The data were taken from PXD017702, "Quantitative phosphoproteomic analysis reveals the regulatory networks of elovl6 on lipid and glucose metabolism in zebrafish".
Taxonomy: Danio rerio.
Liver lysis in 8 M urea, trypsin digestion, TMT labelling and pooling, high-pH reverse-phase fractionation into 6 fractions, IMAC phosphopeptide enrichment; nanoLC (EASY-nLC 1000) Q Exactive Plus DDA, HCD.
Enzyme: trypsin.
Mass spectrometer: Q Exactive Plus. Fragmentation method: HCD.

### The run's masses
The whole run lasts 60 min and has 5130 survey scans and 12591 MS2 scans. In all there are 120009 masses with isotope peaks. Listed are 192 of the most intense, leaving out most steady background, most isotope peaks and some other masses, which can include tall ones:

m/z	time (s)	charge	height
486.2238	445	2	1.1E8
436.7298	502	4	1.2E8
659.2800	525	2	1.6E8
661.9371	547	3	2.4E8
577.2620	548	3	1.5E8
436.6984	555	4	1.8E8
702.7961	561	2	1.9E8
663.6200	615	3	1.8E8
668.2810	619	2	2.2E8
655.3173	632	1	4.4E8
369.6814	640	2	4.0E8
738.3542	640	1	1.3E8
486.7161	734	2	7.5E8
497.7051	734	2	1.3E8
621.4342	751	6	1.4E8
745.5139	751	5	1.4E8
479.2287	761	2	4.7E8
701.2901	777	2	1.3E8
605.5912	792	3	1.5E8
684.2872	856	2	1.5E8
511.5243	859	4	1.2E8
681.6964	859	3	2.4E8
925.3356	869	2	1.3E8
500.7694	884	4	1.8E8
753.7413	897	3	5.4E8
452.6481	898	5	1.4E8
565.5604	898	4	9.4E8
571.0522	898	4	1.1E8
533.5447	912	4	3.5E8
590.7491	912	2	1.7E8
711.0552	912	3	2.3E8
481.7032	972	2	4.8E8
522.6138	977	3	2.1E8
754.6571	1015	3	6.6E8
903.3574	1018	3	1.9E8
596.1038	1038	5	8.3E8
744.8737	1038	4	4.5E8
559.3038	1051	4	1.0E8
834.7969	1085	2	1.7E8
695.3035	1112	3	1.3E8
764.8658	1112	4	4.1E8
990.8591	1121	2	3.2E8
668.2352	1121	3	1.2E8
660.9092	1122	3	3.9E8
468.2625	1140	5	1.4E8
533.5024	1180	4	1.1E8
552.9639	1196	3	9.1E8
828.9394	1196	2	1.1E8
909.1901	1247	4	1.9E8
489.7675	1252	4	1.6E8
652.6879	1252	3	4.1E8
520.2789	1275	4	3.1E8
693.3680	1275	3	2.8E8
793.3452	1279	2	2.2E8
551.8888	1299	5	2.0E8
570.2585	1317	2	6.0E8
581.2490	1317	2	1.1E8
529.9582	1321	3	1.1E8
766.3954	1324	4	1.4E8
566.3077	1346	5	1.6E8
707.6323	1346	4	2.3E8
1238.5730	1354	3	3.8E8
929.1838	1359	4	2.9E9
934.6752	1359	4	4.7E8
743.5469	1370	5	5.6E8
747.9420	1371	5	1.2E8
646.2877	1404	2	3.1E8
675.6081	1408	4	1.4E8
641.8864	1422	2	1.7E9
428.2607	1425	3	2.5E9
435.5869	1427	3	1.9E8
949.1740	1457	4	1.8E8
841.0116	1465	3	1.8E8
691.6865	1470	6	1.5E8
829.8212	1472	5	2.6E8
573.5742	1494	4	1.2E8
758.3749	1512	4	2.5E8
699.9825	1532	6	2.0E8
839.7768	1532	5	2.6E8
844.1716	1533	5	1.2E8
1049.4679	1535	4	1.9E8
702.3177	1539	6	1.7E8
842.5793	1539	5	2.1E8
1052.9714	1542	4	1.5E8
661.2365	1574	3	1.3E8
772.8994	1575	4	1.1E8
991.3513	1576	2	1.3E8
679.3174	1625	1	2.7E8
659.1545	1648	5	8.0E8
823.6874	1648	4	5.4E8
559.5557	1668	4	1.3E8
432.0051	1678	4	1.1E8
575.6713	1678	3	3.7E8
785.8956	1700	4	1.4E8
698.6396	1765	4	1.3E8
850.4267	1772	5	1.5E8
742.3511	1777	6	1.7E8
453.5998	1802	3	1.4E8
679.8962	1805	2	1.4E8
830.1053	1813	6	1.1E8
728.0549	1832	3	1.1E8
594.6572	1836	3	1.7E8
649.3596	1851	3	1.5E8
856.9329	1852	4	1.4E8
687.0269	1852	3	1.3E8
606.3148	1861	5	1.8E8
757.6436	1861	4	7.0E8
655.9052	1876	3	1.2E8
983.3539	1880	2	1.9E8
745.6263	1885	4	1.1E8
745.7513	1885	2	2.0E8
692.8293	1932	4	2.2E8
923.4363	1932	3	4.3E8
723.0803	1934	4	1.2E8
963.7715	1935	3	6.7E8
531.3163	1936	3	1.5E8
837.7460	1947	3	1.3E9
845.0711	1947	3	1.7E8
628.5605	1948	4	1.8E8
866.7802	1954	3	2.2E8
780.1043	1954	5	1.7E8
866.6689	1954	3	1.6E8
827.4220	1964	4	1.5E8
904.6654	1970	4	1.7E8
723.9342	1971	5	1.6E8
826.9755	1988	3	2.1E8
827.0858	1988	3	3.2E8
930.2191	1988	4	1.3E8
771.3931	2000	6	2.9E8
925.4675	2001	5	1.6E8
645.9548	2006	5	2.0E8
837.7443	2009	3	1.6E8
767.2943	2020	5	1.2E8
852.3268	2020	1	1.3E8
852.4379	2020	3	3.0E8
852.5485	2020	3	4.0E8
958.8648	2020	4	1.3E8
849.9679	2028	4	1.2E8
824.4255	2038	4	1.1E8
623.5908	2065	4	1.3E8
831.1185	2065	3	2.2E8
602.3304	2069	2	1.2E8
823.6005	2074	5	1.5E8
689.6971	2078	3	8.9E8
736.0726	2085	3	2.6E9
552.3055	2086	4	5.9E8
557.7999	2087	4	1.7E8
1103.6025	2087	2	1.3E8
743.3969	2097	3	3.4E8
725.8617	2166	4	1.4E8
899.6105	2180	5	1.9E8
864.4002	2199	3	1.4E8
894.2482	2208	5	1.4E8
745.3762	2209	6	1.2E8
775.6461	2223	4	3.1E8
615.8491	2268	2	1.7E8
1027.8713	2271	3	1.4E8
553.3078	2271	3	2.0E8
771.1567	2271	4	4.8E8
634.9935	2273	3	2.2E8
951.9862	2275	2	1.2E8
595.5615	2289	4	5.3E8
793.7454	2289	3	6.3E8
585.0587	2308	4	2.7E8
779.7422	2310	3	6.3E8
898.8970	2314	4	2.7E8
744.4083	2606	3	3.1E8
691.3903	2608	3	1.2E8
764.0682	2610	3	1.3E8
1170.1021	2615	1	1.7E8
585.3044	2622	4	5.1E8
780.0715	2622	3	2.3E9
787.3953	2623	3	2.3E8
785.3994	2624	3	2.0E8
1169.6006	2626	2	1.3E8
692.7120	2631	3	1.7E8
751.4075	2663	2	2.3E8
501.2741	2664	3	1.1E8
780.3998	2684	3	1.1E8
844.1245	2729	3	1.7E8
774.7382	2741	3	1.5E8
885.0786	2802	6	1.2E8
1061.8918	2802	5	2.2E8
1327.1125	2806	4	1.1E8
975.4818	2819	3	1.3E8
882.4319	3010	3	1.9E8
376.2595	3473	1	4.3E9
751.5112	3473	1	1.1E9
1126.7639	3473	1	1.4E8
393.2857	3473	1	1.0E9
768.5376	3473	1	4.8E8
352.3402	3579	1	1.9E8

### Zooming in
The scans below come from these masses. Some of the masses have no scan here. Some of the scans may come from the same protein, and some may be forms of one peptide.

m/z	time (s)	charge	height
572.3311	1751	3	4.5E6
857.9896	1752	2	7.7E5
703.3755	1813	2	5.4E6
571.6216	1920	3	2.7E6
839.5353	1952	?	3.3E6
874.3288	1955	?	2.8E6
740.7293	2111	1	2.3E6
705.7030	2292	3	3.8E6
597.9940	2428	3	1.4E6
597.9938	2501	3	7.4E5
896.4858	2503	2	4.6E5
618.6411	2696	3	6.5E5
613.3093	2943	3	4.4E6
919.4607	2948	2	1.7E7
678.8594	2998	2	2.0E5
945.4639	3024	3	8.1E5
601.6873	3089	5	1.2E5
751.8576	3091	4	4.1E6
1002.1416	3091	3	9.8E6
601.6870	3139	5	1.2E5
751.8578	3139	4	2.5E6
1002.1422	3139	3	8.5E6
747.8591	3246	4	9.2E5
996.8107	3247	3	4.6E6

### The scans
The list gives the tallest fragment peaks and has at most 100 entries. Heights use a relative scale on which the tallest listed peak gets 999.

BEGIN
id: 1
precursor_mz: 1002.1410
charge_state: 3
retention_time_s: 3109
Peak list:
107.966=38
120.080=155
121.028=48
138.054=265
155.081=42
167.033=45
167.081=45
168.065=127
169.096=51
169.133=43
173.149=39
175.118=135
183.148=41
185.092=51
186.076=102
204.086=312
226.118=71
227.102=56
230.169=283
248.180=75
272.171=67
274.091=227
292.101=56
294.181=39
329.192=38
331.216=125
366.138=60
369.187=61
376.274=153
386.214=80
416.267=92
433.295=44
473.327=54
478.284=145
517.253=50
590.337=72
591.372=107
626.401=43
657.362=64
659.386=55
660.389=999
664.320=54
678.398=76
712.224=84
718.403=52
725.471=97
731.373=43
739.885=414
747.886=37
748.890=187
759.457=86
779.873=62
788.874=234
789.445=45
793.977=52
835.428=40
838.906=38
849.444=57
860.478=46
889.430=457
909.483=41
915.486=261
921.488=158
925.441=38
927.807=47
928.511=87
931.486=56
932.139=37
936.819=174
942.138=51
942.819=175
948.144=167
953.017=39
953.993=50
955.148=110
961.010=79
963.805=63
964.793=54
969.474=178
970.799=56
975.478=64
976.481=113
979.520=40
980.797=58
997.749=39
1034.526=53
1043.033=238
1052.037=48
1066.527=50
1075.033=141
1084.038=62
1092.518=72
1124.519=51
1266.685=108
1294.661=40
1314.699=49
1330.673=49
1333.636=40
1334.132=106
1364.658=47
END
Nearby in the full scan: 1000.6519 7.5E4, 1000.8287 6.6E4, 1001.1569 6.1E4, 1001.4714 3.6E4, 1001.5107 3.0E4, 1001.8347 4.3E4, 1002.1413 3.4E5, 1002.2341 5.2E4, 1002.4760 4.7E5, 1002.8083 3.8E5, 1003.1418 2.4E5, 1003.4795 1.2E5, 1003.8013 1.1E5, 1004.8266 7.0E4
Sequence: [+229.1629]-TFLS[+79.9663]PPTLM[+15.9949]DGPPRLS[+79.9663]PQFMGPGR
Estimated confidence: 80%
Not ruled out: [+229.1629]-TFLSPPT[+79.9663]LM[+15.9949]DGPPRLS[+79.9663]PQFMGPGR (10%)
The doubt is over which residue is modified.
Protein: CTAGE family member 5 precursor (mia2, A0AB13AB75)
Marked peaks (top candidate):
ion	m/z
b4-98	660.389
y8	889.430
y14-98(2+)	739.885
tag ion	230.169
y14(2+)	788.874
p-98(3+)	969.474
Imm-F	120.080
b2	478.284
y20-98(2+)	1075.033
y1	175.118
b1	331.216
b3	591.372
y4	386.214
y14-18(2+)	779.873
y4-17	369.187
p-64(3+)	980.797
y6	664.320
y5	517.253
b10-98	1330.673
b10-64	1364.658
y3	329.192

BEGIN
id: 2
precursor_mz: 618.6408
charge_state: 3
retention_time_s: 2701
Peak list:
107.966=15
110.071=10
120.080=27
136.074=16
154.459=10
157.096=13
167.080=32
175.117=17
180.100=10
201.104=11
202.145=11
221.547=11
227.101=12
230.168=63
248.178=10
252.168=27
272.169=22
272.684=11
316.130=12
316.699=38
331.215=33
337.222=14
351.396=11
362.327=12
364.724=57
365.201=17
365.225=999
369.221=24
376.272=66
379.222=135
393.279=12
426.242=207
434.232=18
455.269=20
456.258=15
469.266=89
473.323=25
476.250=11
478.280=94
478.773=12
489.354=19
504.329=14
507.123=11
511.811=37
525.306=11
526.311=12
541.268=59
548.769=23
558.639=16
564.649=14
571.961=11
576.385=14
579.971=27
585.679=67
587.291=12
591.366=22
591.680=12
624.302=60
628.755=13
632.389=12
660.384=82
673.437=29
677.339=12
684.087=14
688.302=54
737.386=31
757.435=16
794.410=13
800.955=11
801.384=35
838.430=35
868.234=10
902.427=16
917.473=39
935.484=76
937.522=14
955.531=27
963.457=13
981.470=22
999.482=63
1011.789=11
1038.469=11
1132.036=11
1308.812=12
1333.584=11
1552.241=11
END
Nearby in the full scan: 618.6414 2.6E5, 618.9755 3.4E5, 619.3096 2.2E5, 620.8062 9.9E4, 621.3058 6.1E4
Sequence: [+229.1629]-TFLS[+79.9663]PPTLM[+15.9949]DGPPR
Estimated confidence: 99%
Protein: CTAGE family member 5 precursor (mia2, A0AB13AB75)
Marked peaks:
ion	m/z
y4	426.242
b2	478.280
b4-98	660.384
y9-64	935.484
y9	999.482
tag ion	230.168
y6-64	624.302
y5	541.268
y6	688.302
y7	801.384
y8-64	838.430
b1	331.215
y7-64	737.386
b7-98	955.531
Imm-F	120.080
y3	369.221
y10(2+)	548.769
b3	591.366
y9-18	981.470
y2	272.169
y1	175.117
b5-98	757.435
y8	902.427

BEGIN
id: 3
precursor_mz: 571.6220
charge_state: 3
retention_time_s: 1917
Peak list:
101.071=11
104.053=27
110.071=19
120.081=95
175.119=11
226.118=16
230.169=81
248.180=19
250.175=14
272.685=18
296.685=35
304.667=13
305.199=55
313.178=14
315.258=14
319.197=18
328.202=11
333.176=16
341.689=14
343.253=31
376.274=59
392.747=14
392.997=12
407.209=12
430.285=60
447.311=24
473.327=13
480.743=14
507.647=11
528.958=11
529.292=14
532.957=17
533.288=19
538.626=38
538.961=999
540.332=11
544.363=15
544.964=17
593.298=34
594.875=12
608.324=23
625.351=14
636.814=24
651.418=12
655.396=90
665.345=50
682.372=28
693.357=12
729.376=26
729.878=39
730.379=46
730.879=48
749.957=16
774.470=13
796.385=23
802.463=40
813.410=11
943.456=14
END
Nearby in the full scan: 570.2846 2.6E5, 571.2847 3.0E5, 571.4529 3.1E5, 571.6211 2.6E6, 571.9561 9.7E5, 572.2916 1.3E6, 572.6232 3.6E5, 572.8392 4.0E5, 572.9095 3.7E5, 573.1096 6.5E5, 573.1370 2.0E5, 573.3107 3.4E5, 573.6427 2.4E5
Sequence: [+229.1629]-LSPQFMGPGRAS[+79.9663]R
Estimated confidence: 99%
Protein: CTAGE family member 5 precursor (mia2, A0AB13AB75)
Marked peaks:
ion	m/z
p-98(3+)	538.961
Imm-F	120.081
b4	655.396
tag ion	230.169
b2	430.285
b5	802.463
y11-98(2+)	593.298
b1	343.253
y7-98	682.372
Imm-M	104.053
y12-98(2+)	636.814
int(PQ)	226.118
y7-98(2+)	341.689
y6-98(2+)	313.178
a1	315.258
y9-98(2+)	480.743
y6-98	625.351
a5	774.470
y8-98(2+)	407.209
y1	175.119
y8-98	813.410
Imm-Q	101.071

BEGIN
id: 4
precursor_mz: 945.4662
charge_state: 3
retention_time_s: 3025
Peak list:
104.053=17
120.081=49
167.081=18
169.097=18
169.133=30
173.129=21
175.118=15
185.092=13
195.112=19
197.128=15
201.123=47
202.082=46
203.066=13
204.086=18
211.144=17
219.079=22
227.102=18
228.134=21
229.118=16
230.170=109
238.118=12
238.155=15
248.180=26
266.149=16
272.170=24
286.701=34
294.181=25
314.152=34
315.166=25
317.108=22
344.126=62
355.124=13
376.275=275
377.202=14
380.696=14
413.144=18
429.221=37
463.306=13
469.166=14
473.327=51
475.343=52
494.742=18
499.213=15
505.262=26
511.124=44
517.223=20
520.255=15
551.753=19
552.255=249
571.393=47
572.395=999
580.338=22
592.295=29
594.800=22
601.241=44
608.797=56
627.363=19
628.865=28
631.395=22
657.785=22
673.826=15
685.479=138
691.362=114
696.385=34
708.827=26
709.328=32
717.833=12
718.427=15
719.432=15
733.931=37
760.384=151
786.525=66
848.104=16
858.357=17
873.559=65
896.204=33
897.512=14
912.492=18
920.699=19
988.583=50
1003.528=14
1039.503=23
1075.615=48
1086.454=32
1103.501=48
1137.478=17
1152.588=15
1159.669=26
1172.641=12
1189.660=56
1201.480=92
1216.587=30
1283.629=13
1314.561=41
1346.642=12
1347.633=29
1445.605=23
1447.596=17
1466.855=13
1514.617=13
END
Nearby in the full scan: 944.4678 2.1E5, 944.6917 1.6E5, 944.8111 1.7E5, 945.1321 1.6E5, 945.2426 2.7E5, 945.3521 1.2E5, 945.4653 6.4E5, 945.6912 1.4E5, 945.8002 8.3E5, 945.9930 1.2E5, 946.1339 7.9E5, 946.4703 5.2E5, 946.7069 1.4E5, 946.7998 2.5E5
Sequence: [+229.1629]-M[+15.9949]QSVS[+79.9663]PMDIMSLNSDSTLPVK[+229.1629]
Estimated confidence: 99%
Protein: Protein cordon-bleu (cobl, E7F568)
Marked peaks:
ion	m/z
y3	572.395
y1	376.275
b5-98	760.384
y4	685.479
b4	691.362
tag ion	230.170
b8	1201.480
y5	786.525
y6	873.559
int(PMD)	344.126
y9	1189.660
y2	475.343
y7	988.583
b8-98	1103.501
y8	1075.615
int(SL)	201.123
int(NS)	202.082
int(S[+79.9663]PMD)	511.124
b9	1314.561
y3(2+)	286.701
b7	1086.454
int(PV-28)	169.133
b9-98	1216.587
b10-98	1347.633
b3	592.295
b2	505.262
int(QSV)	315.166
b10	1445.605
int(MS)	219.079
int(NSD)	317.108
int(SL-28)	173.129
int(LN)	228.134
b4-64	627.363
int(LP)	211.144
Imm-M	104.053
b5	858.357
b8-64	1137.478
int(DI)	229.118
int(PV)	197.128
b1	377.202
int(SD)	203.066
b11-18	1514.617
y9-17	1172.641

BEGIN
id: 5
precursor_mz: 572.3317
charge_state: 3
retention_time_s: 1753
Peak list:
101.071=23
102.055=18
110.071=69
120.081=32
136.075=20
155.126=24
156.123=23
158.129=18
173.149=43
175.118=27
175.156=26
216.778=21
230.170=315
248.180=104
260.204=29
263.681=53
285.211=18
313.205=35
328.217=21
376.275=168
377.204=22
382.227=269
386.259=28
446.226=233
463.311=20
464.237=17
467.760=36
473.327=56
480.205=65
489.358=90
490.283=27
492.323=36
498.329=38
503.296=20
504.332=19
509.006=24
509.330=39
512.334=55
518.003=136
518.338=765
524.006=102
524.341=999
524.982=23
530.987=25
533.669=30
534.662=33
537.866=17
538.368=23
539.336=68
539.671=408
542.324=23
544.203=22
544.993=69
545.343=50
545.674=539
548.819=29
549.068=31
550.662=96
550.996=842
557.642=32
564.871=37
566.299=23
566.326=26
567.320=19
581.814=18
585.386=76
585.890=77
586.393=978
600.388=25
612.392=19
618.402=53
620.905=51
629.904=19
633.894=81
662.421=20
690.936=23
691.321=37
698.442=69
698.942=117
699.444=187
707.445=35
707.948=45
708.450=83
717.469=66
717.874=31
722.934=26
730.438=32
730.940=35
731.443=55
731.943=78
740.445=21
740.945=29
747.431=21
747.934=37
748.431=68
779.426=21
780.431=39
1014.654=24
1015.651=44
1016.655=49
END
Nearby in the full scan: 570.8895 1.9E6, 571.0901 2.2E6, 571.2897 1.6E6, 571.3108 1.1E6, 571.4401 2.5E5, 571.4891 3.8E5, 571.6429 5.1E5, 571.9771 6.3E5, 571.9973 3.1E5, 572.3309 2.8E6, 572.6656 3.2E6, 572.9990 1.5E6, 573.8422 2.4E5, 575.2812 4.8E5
Sequence: [+229.1629]-M[+15.9949]S[+79.9663]PK[+229.1629]VELK[+229.1629]
Estimated confidence: 99%
Protein: Protein cordon-bleu (cobl, E7F568)
Marked peaks:
ion	m/z
y6(2+)	586.393
p-64(3+)	550.996
p-98(3+)	539.671
tag ion	230.170
b2-98	446.226
y1	376.275
y2	489.358
y4	717.469
b2-64	480.205
y3	618.402
y7-98(2+)	620.905
p-18(3+)	566.326
y3-18	600.388
y5(2+)+i	538.368
b1	377.204
b2	544.203
Imm-E	102.055
y5(2+)	537.866

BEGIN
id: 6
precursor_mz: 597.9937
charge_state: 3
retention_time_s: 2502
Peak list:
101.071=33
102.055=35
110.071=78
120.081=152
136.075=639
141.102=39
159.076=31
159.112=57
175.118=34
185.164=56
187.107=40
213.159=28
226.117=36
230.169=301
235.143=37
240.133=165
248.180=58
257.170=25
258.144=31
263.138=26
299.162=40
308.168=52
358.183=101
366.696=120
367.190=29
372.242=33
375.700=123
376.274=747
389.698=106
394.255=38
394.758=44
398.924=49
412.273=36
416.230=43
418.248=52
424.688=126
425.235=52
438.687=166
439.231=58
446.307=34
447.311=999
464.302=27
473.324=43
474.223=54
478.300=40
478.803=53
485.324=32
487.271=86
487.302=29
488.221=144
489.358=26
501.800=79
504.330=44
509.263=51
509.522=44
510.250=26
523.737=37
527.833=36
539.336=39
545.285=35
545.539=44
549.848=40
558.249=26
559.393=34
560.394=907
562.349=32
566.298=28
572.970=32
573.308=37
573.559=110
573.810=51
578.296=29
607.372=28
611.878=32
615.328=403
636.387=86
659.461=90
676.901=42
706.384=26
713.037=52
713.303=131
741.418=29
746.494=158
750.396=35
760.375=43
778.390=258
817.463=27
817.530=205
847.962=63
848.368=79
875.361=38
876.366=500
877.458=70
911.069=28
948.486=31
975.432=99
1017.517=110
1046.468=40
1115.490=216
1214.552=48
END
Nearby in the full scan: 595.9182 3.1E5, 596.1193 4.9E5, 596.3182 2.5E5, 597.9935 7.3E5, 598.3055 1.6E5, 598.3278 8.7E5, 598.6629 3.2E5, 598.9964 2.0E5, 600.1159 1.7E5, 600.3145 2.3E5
Sequence: [+229.1629]-TSS[+79.9663]QYVASVIAK[+229.1629]
Estimated confidence: 95%
Protein: Protein cordon-bleu (cobl, E7F568)
Marked peaks:
ion	m/z
y2	447.311
y3	560.394
y1	376.274
Imm-Y	136.075
b5	876.366
b4-98	615.328
tag ion	230.169
b5-98	778.390
b8-18	1115.490
y6	817.530
int(VAS-18)	240.133
y5	746.494
b4	713.303
b6	975.432
y4	659.461
b3-98	487.271
a5	848.368
b6-98	877.458
int(SV-28)	159.112
int(VI-28)	185.164
b2	418.248
b9-18	1214.552
b7	1046.468
int(SV)	187.107
int(YV-28)	235.143
Imm-Q	101.071
int(VAS)	258.144
b7-98	948.486
int(AS)	159.076
int(VI)	213.159
int(YV)	263.138

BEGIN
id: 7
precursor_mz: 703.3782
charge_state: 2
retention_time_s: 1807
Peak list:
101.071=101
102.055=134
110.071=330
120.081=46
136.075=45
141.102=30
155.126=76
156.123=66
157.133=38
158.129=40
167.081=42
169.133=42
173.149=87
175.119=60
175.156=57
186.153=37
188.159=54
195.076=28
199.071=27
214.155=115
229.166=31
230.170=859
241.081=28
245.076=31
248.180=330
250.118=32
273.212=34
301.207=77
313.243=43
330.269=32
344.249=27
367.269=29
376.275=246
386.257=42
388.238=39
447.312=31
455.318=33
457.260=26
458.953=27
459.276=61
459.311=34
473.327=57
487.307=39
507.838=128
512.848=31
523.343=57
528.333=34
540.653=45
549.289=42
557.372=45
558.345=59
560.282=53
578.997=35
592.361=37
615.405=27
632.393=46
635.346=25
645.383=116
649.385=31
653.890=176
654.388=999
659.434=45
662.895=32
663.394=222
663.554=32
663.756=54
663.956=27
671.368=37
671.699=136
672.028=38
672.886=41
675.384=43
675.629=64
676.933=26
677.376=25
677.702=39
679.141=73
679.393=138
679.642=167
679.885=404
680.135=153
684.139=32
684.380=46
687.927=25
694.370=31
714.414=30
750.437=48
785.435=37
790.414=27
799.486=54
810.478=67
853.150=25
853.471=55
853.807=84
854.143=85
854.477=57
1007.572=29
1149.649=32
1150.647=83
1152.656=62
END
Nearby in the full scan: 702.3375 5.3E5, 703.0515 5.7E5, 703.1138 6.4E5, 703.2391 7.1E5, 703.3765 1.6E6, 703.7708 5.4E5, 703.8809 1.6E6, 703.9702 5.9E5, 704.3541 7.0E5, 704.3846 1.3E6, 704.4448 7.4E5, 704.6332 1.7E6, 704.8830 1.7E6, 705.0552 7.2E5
Sequence: [+229.1629]-ASAVTGS[+79.9663]FK[+229.1629]
Estimated confidence: 60%
Not ruled out: [+229.1629]-ASAVT[+79.9663]GSFK[+229.1629] (20%); another sequence or form (20%)
The doubt is over which residue is modified.
Protein: Protein cordon-bleu (cobl, E7F568), if the peptide is right
Marked peaks (top candidate):
ion	m/z
p-98(2+)	654.388
tag ion	230.170
y1	376.275
b1	301.207
b3	459.276
b4	558.345
y2	523.343
y5-98	750.437
Imm-F	120.081
b2	388.238
b7-98	785.435
y3-98	592.361
a1	273.212
y4-98	649.385
p-18(2+)	694.370
y8-98	1007.572

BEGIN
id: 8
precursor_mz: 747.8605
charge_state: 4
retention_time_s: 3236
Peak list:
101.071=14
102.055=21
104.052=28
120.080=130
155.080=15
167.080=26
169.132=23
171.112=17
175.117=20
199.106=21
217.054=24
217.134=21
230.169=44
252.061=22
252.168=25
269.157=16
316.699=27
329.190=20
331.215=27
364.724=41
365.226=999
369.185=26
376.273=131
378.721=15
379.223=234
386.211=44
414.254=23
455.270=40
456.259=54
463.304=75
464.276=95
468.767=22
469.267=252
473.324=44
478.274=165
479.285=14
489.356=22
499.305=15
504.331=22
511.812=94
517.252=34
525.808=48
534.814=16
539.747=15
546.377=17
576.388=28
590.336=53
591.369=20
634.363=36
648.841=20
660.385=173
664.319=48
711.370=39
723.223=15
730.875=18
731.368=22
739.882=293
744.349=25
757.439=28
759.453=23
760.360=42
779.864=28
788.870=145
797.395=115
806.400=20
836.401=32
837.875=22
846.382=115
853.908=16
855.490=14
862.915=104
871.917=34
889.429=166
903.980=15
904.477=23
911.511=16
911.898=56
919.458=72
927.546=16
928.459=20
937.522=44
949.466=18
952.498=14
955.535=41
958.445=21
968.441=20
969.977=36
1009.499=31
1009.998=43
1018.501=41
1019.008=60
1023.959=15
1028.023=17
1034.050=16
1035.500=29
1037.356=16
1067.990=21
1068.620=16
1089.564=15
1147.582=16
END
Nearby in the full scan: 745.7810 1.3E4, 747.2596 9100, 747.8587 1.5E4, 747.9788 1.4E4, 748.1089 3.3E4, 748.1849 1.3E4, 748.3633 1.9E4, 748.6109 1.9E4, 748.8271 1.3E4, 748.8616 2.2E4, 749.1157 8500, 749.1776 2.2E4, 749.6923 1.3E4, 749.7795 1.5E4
Relative to scan 2, the neutral mass is about 1134.51 Da heavier. Shared peaks include that scan's b1, b3 and y1.
Sequence: [+229.1629]-TFLS[+79.9663]PPTLMDGPPRLS[+79.9663]PQFMGPGR
Estimated confidence: 99%
Protein: CTAGE family member 5 precursor (mia2, A0AB13AB75)
Marked peaks:
ion	m/z
y14-98(2+)	739.882
b4-98	660.385
y8	889.429
y14(2+)	788.870
Imm-F	120.080
y15(2+)	846.382
y15-98(2+)	797.395
y16-98(2+)	862.915
y17-98(2+)	919.458
y19-98(2+)+i	1019.008
y16(2+)	911.898
y6	664.319
tag ion	230.169
y4	386.211
y13(2+)	760.360
y19-98(2+)	1018.501
b7-98	955.535
y13-98(2+)	711.370
y18-98(2+)	969.977
y5	517.252
b7-18	1035.500
b5-98	757.439
Imm-M	104.052
y14-18(2+)	779.864
b1	331.215
y4-17	369.185
y20(3+)	744.349
y15-17(2+)	837.875
y9-98	958.445
b3	591.369
y17(2+)	968.441
y1	175.117
y3	329.190
b8-98	1068.620
Imm-Q	101.071

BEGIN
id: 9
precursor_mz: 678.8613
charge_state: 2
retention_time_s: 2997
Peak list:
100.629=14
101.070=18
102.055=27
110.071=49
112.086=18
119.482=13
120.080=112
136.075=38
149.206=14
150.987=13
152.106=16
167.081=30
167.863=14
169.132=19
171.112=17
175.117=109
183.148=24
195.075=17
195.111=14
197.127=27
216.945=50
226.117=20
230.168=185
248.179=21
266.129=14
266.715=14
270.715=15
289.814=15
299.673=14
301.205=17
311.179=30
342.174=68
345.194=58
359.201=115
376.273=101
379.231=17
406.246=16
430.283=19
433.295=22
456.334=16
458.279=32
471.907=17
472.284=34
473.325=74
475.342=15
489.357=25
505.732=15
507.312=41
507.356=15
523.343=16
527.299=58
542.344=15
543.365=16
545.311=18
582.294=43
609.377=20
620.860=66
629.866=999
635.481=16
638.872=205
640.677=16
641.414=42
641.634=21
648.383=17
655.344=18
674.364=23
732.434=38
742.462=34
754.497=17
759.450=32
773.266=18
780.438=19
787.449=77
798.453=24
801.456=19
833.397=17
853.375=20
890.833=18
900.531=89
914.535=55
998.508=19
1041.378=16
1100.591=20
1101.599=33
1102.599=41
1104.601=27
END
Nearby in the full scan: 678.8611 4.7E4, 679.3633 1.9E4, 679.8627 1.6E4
Sequence: [+229.1629]-DLS[+79.9663]FLIPSR
Estimated confidence: 99%
Protein: Protein cordon-bleu (cobl, E7F568)
Marked peaks:
ion	m/z
p-98(2+)	629.866
tag ion	230.168
y3	359.201
Imm-F	120.080
y1	175.117
b6-98	900.531
b5-98	787.449
y3-17	342.174
b3-98	527.299
b1	345.194
y8-98	914.535
y6	732.434
y4	472.284
b2	458.279
b4-98	674.364
y7-98	801.456
b6	998.508
a2	430.283
Imm-R-17	112.086

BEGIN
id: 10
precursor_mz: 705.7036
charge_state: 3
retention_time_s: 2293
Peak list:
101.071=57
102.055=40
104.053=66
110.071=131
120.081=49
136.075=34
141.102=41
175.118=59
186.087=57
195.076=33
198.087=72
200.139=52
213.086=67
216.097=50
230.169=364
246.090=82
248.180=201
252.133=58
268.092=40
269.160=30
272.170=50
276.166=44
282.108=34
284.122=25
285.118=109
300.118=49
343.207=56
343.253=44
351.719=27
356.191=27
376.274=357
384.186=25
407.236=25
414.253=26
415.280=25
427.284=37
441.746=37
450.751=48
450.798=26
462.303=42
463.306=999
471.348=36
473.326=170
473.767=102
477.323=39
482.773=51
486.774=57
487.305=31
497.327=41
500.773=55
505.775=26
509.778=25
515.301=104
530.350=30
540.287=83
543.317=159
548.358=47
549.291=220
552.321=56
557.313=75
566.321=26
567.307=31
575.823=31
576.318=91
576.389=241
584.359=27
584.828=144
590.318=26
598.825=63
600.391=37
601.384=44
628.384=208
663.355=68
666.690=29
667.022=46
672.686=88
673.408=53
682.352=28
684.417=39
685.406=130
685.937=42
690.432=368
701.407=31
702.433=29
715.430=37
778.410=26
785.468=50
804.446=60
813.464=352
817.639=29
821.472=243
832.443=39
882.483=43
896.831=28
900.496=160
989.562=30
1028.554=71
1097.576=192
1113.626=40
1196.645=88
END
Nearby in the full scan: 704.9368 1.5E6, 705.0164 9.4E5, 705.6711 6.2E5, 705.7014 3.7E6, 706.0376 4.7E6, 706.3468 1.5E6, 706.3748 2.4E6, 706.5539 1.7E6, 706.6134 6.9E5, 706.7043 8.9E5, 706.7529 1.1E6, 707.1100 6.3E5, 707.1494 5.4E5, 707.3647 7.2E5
Sequence: [+229.1629]-PSTLGQSQS[+79.9663]VMNISK[+229.1629]
Estimated confidence: 99%
Protein: Protein cordon-bleu (cobl, E7F568)
Marked peaks:
ion	m/z
y2	463.306
y4	690.432
tag ion	230.169
y1	376.274
b6	813.464
y5	821.472
y3	576.389
b4	628.384
b9-98	1097.576
b7	900.496
b5	685.406
b3	515.301
b10-98	1196.645
int(MN)	246.090
int(QS-18)	198.087
b8	1028.554
Imm-M	104.053
y5-17	804.446
Imm-Q	101.071
int(GQ)	186.087
y4-17	673.408
int(QS)	216.097
a6	785.468
b7-18	882.483
a4	600.391
a3	487.305
y7-98	989.562
b2	414.253

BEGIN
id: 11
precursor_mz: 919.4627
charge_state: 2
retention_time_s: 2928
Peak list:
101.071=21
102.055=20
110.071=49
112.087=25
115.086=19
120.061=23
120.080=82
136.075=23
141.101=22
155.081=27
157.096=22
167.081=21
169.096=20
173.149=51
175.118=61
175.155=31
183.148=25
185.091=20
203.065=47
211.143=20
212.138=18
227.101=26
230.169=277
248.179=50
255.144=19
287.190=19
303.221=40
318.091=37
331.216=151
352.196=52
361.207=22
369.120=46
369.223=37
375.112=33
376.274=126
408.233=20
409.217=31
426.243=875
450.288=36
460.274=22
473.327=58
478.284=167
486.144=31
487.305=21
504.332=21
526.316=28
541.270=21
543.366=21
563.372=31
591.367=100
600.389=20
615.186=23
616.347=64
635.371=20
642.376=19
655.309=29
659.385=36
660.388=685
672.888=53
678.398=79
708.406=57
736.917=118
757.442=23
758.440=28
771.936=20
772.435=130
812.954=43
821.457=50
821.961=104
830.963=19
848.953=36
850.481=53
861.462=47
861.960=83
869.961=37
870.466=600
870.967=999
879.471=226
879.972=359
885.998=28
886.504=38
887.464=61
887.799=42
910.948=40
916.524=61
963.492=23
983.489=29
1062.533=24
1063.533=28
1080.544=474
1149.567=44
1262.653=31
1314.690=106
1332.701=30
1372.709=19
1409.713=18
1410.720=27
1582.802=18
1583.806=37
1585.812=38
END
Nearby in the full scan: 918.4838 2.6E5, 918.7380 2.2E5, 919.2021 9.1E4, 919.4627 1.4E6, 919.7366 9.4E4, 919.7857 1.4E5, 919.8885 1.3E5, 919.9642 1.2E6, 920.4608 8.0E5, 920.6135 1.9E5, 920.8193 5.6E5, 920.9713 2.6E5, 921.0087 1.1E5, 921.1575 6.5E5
Against scan 2, the neutral mass is about 15.99 Da lighter. Shared peaks include that scan's b1, b2, b3, y1, y3, y4 and y5. Moved by the same mass: that scan's y9 to 983.489.
Sequence: [+229.1629]-TFLS[+79.9663]PPTLMDGPPR
Estimated confidence: 99%
Protein: CTAGE family member 5 precursor (mia2, A0AB13AB75)
Marked peaks:
ion	m/z
p-98(2+)+i	870.967
y4	426.243
b4-98	660.388
p-98(2+)	870.466
y10	1080.544
tag ion	230.169
b2	478.284
b1	331.216
b10-98	1314.690
b3	591.367
Imm-F	120.080
y1	175.118
y3-17	352.196
y11-98	1149.567
a1	303.221
p-17(2+)	910.948
y3	369.223
a2	450.288
y12-98	1262.653
a3	563.372
y4-17	409.217
int(PPTLMD)	655.309
y9	983.489
y10-18+i	1063.533
int(GP)	155.081
y13-98+i	1410.720
Imm-R-17	112.087
y10-18	1062.533
b5-98	757.442
b2-18	460.274
y5	541.270
y4-18	408.233
y2-17	255.144
y13-98	1409.713

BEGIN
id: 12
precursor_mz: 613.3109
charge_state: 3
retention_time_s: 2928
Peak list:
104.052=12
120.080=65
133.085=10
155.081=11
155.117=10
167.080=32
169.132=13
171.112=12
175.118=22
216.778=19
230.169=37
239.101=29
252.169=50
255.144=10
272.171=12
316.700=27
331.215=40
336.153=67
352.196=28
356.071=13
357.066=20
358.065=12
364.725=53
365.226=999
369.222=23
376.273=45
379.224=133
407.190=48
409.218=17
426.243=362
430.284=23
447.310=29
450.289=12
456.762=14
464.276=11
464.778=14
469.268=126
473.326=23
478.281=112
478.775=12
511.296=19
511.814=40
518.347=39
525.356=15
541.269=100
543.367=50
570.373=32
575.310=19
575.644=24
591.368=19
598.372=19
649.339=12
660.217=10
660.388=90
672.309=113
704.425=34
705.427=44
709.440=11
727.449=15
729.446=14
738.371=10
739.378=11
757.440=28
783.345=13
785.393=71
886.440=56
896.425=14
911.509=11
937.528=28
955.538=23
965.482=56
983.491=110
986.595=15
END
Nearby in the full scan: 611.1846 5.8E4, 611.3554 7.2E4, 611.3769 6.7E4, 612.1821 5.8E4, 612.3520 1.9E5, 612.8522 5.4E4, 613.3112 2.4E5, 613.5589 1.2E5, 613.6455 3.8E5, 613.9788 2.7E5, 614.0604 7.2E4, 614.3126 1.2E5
Same neutral mass as scan 11, at another charge and at about the same time. Recurring here: scan 11's b1, b2, b3, y1, y3, y4, y5 and y9.
Sequence: [+229.1629]-TFLS[+79.9663]PPTLMDGPPR
Estimated confidence: 99%
Protein: CTAGE family member 5 precursor (mia2, A0AB13AB75)
Marked peaks:
ion	m/z
y4	426.243
y6	672.309
b2	478.281
y9	983.491
y5	541.269
b4-98	660.388
y7	785.393
Imm-F	120.080
y9-18	965.482
y8	886.440
b1	331.215
tag ion	230.169
b5-98	757.440
y3-17	352.196
y3	369.222
b7-98	955.538
y1	175.118
b3	591.368
y4-17	409.218
y2	272.171
a2	450.289
Imm-M	104.052
y2-17	255.144

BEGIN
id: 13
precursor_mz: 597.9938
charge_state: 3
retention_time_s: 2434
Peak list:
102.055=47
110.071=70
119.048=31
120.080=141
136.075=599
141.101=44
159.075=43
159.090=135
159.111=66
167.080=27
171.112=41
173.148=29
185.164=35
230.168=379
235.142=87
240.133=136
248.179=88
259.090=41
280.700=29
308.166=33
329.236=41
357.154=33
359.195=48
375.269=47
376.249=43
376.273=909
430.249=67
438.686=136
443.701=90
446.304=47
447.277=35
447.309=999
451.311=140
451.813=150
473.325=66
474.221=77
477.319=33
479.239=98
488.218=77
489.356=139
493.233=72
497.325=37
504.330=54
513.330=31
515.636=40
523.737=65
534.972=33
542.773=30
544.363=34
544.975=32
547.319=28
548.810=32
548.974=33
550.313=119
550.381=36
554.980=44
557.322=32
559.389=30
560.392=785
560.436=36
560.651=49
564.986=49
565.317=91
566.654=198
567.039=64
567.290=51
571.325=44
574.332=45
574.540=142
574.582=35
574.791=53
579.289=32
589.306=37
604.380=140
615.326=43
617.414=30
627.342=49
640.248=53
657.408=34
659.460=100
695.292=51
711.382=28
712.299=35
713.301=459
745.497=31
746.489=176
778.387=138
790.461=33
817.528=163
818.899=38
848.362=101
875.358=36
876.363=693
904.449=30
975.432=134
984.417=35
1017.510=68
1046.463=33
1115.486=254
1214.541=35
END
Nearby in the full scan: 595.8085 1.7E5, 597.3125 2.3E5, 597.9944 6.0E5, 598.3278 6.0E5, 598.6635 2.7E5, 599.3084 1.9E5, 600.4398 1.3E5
The same precursor as scan 6. A modification may sit on another residue here, which would move the fragments between the two sites. Shared peaks include scan 6's b6, b7, y1, y2, y3, y4, y5 and y6.
Sequence: [+229.1629]-TS[+79.9663]SQYVASVIAK[+229.1629]
Estimated confidence: 75%
Not ruled out: [+229.1629]-TSS[+79.9663]QYVASVIAK[+229.1629] (15%); [+229.1629]-T[+79.9663]SSQYVASVIAK[+229.1629] (10%)
The doubt is over which residue is modified.
Protein: Protein cordon-bleu (cobl, E7F568)
Marked peaks (top candidate):
ion	m/z
y2	447.309
y1	376.273
y3	560.392
b5	876.363
Imm-Y	136.075
b4	713.301
tag ion	230.168
b8-18	1115.486
y5	746.489
y6	817.528
b5-98	778.387
b6	975.432
a5	848.362
y4	659.460
b4-18	695.292
int(AS)	159.075
b4-98	615.326
int(VA)	171.112
b7	1046.463
y3(2+)	280.700

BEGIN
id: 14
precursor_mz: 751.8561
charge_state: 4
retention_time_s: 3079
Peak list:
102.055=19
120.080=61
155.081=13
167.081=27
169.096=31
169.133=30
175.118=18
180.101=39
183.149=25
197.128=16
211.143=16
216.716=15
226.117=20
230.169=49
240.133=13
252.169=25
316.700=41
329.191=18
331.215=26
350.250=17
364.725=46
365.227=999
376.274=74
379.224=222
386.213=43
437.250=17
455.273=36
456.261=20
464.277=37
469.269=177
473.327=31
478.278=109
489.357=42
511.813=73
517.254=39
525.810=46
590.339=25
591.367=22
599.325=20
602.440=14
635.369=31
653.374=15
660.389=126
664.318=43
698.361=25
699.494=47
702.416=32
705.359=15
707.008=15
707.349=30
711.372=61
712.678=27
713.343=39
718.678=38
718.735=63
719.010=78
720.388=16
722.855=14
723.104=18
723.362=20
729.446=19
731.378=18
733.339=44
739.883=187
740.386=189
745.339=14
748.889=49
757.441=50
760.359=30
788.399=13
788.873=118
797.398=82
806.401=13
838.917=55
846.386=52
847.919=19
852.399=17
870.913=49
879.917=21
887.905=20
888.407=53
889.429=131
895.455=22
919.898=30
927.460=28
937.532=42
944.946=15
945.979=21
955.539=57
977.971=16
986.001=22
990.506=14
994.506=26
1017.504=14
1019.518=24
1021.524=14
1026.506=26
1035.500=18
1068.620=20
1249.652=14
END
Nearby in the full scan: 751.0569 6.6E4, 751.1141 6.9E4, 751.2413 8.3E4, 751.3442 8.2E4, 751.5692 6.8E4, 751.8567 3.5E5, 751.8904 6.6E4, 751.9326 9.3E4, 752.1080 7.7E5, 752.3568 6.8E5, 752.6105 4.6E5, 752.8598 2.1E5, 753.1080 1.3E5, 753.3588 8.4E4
Relative to scan 8, the neutral mass is about 15.98 Da heavier. Shared peaks include that scan's y3, y4, y5, y6, y8, y13(2+), y14(2+) and y15(2+). Shifted by that mass, divided by the ion's charge: scan 8's y16(2+) to 919.898.
Sequence: [+229.1629]-TFLS[+79.9663]PPTLM[+15.9949]DGPPRLS[+79.9663]PQFMGPGR
Estimated confidence: 99%
Protein: CTAGE family member 5 precursor (mia2, A0AB13AB75)
Marked peaks:
ion	m/z
y14-98(2+)+i	740.386
y14-98(2+)	739.883
y8	889.429
b4-98	660.389
y14(2+)	788.873
b2	478.278
y15-98(2+)	797.398
Imm-F	120.080
y13-98(2+)	711.372
b7-98	955.539
y15(2+)	846.386
b5-98	757.441
tag ion	230.169
y16-98(2+)	870.913
y6	664.318
y4	386.213
y5	517.254
y16(2+)	919.898
y13(2+)	760.359
y17-98(2+)	927.460
b1	331.215
y19-98(2+)	1026.506
b3	591.367
y16-64(2+)	887.905
b8-98	1068.620
y1	175.118
y3	329.191
b7-18	1035.500
y18-98(2+)	977.971

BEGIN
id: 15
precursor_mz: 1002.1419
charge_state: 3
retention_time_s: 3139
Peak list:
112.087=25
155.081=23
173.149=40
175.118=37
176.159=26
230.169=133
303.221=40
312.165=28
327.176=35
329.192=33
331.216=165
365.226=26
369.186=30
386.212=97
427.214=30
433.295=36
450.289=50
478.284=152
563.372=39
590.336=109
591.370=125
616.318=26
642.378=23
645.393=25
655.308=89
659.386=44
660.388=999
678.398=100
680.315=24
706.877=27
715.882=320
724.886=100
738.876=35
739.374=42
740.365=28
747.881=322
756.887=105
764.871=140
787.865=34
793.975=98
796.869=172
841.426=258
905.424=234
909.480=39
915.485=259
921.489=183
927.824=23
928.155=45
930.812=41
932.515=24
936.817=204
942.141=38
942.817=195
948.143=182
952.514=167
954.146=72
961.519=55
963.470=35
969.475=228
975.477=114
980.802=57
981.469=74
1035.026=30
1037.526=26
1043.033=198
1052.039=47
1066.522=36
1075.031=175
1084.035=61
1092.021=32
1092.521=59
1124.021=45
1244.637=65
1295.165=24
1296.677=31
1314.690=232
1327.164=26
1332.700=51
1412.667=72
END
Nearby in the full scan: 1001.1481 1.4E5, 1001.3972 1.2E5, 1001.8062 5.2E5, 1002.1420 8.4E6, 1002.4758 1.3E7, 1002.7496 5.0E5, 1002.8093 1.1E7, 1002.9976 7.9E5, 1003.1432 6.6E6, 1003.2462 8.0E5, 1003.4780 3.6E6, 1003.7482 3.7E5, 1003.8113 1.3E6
Same neutral mass as scan 14, in a different charge state. A modification may sit on another residue here, which would move the fragments between the two sites. Recurring here: that scan's b1, b2, b3, y1, y3 and y4.
Sequence: [+229.1629]-TFLS[+79.9663]PPTLMDGPPRLS[+79.9663]PQFM[+15.9949]GPGR
Estimated confidence: 90%
Protein: CTAGE family member 5 precursor (mia2, A0AB13AB75)
Marked peaks:
ion	m/z
b4-98	660.388
y14-98(2+)	747.881
y8-64	841.426
y8	905.424
b10-98	1314.690
p-98(3+)	969.475
y20-98(2+)	1075.031
y14(2+)	796.869
b1	331.216
b2	478.284
y14-64(2+)	764.871
tag ion	230.169
b3	591.370
y4	386.212
int(PPTLMD)	655.308
b10	1412.667
y20-64(2+)+i	1092.521
p-64(3+)	980.802
a2	450.289
y20(2+)	1124.021
a1	303.221
a3	563.372
y1	175.118
y14-18(2+)	787.865
y3	329.192
y20-64(2+)	1092.021
y4-17	369.186
y3-17	312.165
y6-64	616.318
Imm-R-17	112.087
y6	680.315
int(GP)	155.081

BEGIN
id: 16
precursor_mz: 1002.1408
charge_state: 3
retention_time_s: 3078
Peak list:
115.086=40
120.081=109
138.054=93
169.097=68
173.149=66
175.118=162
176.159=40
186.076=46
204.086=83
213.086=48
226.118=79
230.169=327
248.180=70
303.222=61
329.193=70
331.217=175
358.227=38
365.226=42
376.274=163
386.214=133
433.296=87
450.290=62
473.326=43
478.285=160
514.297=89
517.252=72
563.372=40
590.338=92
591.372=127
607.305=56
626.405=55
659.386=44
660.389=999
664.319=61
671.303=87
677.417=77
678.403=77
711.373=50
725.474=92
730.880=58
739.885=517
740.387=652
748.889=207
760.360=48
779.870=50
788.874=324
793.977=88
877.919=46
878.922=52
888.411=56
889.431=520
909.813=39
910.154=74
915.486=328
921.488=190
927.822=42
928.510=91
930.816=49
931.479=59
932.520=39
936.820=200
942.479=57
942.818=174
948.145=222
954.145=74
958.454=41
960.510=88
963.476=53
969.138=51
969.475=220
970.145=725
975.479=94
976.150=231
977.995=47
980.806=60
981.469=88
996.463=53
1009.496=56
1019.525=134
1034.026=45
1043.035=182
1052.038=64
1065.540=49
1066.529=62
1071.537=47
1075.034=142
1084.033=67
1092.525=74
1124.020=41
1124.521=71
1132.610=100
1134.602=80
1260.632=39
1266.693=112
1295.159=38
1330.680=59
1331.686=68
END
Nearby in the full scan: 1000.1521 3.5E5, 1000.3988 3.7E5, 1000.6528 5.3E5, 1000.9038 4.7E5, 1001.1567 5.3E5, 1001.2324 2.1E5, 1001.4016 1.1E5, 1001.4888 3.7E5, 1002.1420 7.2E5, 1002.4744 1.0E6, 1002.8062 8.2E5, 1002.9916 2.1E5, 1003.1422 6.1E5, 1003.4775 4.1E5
Same precursor as scan 15. A modification may sit on another residue here, which would move the fragments between the two sites. The peaks in common include scan 15's b1, b2, b3, y1, y3, y4 and y20(2+).
Sequence: [+229.1629]-TFLS[+79.9663]PPTLM[+15.9949]DGPPRLS[+79.9663]PQFMGPGR
Estimated confidence: 98%
Protein: CTAGE family member 5 precursor (mia2, A0AB13AB75)
Marked peaks:
ion	m/z
b4-98	660.389
y14-98(2+)+i	740.387
y8	889.431
y14-98(2+)	739.885
tag ion	230.169
y14(2+)	788.874
p-98(3+)	969.475
b1	331.217
y1	175.118
b2	478.285
y20-98(2+)	1075.034
y4	386.214
b3	591.372
Imm-F	120.081
int(PPTLM[+15.9949]D)	671.303
y5	517.252
y20(2+)+i	1124.521
y3	329.193
b10-98+i	1331.686
a2	450.290
a1	303.222
y6	664.319
p-64(3+)	980.806
b10-98	1330.680
b16-98(2+)	1009.496
p-17(3+)	996.463
y13-98(2+)	711.373
y14-18(2+)	779.870
y13(2+)	760.360
y10-98	1071.537
y9-98	958.454
y20(2+)	1124.020
a3	563.372

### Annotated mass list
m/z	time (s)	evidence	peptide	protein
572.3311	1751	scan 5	[+229.1629]-M[+15.9949]S[+79.9663]PK[+229.1629]VELK[+229.1629]	cobl
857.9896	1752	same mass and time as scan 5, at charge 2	[+229.1629]-M[+15.9949]S[+79.9663]PK[+229.1629]VELK[+229.1629]	cobl
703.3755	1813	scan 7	[+229.1629]-ASAVTGS[+79.9663]FK[+229.1629] (uncertain)	cobl, if the peptide is right
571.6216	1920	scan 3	[+229.1629]-LSPQFMGPGRAS[+79.9663]R	mia2
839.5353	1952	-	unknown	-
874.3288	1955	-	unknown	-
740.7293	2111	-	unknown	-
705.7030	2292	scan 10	[+229.1629]-PSTLGQSQS[+79.9663]VMNISK[+229.1629]	cobl
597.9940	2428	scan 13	[+229.1629]-TS[+79.9663]SQYVASVIAK[+229.1629] (site uncertain)	cobl
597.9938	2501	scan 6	[+229.1629]-TSS[+79.9663]QYVASVIAK[+229.1629]	cobl
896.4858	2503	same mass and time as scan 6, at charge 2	[+229.1629]-TSS[+79.9663]QYVASVIAK[+229.1629]	cobl
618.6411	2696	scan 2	[+229.1629]-TFLS[+79.9663]PPTLM[+15.9949]DGPPR	mia2
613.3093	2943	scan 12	[+229.1629]-TFLS[+79.9663]PPTLMDGPPR	mia2
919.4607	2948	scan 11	[+229.1629]-TFLS[+79.9663]PPTLMDGPPR	mia2
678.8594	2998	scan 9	[+229.1629]-DLS[+79.9663]FLIPSR	cobl
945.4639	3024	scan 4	[+229.1629]-M[+15.9949]QSVS[+79.9663]PMDIMSLNSDSTLPVK[+229.1629]	cobl
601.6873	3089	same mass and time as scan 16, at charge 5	[+229.1629]-TFLS[+79.9663]PPTLM[+15.9949]DGPPRLS[+79.9663]PQFMGPGR	mia2
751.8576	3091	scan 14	[+229.1629]-TFLS[+79.9663]PPTLM[+15.9949]DGPPRLS[+79.9663]PQFMGPGR	mia2
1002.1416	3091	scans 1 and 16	[+229.1629]-TFLS[+79.9663]PPTLM[+15.9949]DGPPRLS[+79.9663]PQFMGPGR	mia2
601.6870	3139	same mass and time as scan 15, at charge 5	[+229.1629]-TFLS[+79.9663]PPTLMDGPPRLS[+79.9663]PQFM[+15.9949]GPGR	mia2
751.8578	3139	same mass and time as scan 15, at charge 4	[+229.1629]-TFLS[+79.9663]PPTLMDGPPRLS[+79.9663]PQFM[+15.9949]GPGR	mia2
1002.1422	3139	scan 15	[+229.1629]-TFLS[+79.9663]PPTLMDGPPRLS[+79.9663]PQFM[+15.9949]GPGR	mia2
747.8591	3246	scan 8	[+229.1629]-TFLS[+79.9663]PPTLMDGPPRLS[+79.9663]PQFMGPGR	mia2
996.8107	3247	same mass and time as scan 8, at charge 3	[+229.1629]-TFLS[+79.9663]PPTLMDGPPRLS[+79.9663]PQFMGPGR	mia2

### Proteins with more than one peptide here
- Scans 1, 2, 3, 8, 11, 12, 14, 15 and 16: 3 peptides of CTAGE family member 5 precursor (mia2, A0AB13AB75). These scans cover residues 2383-2409 of its 2628 residues.
- Scans 4, 5, 6, 9, 10 and 13: 5 peptides of Protein cordon-bleu (cobl, E7F568). These scans cover residues 283-305, 554-574, 966-974 and 976-987 of its 1343 residues. Scan 7 may belong here too.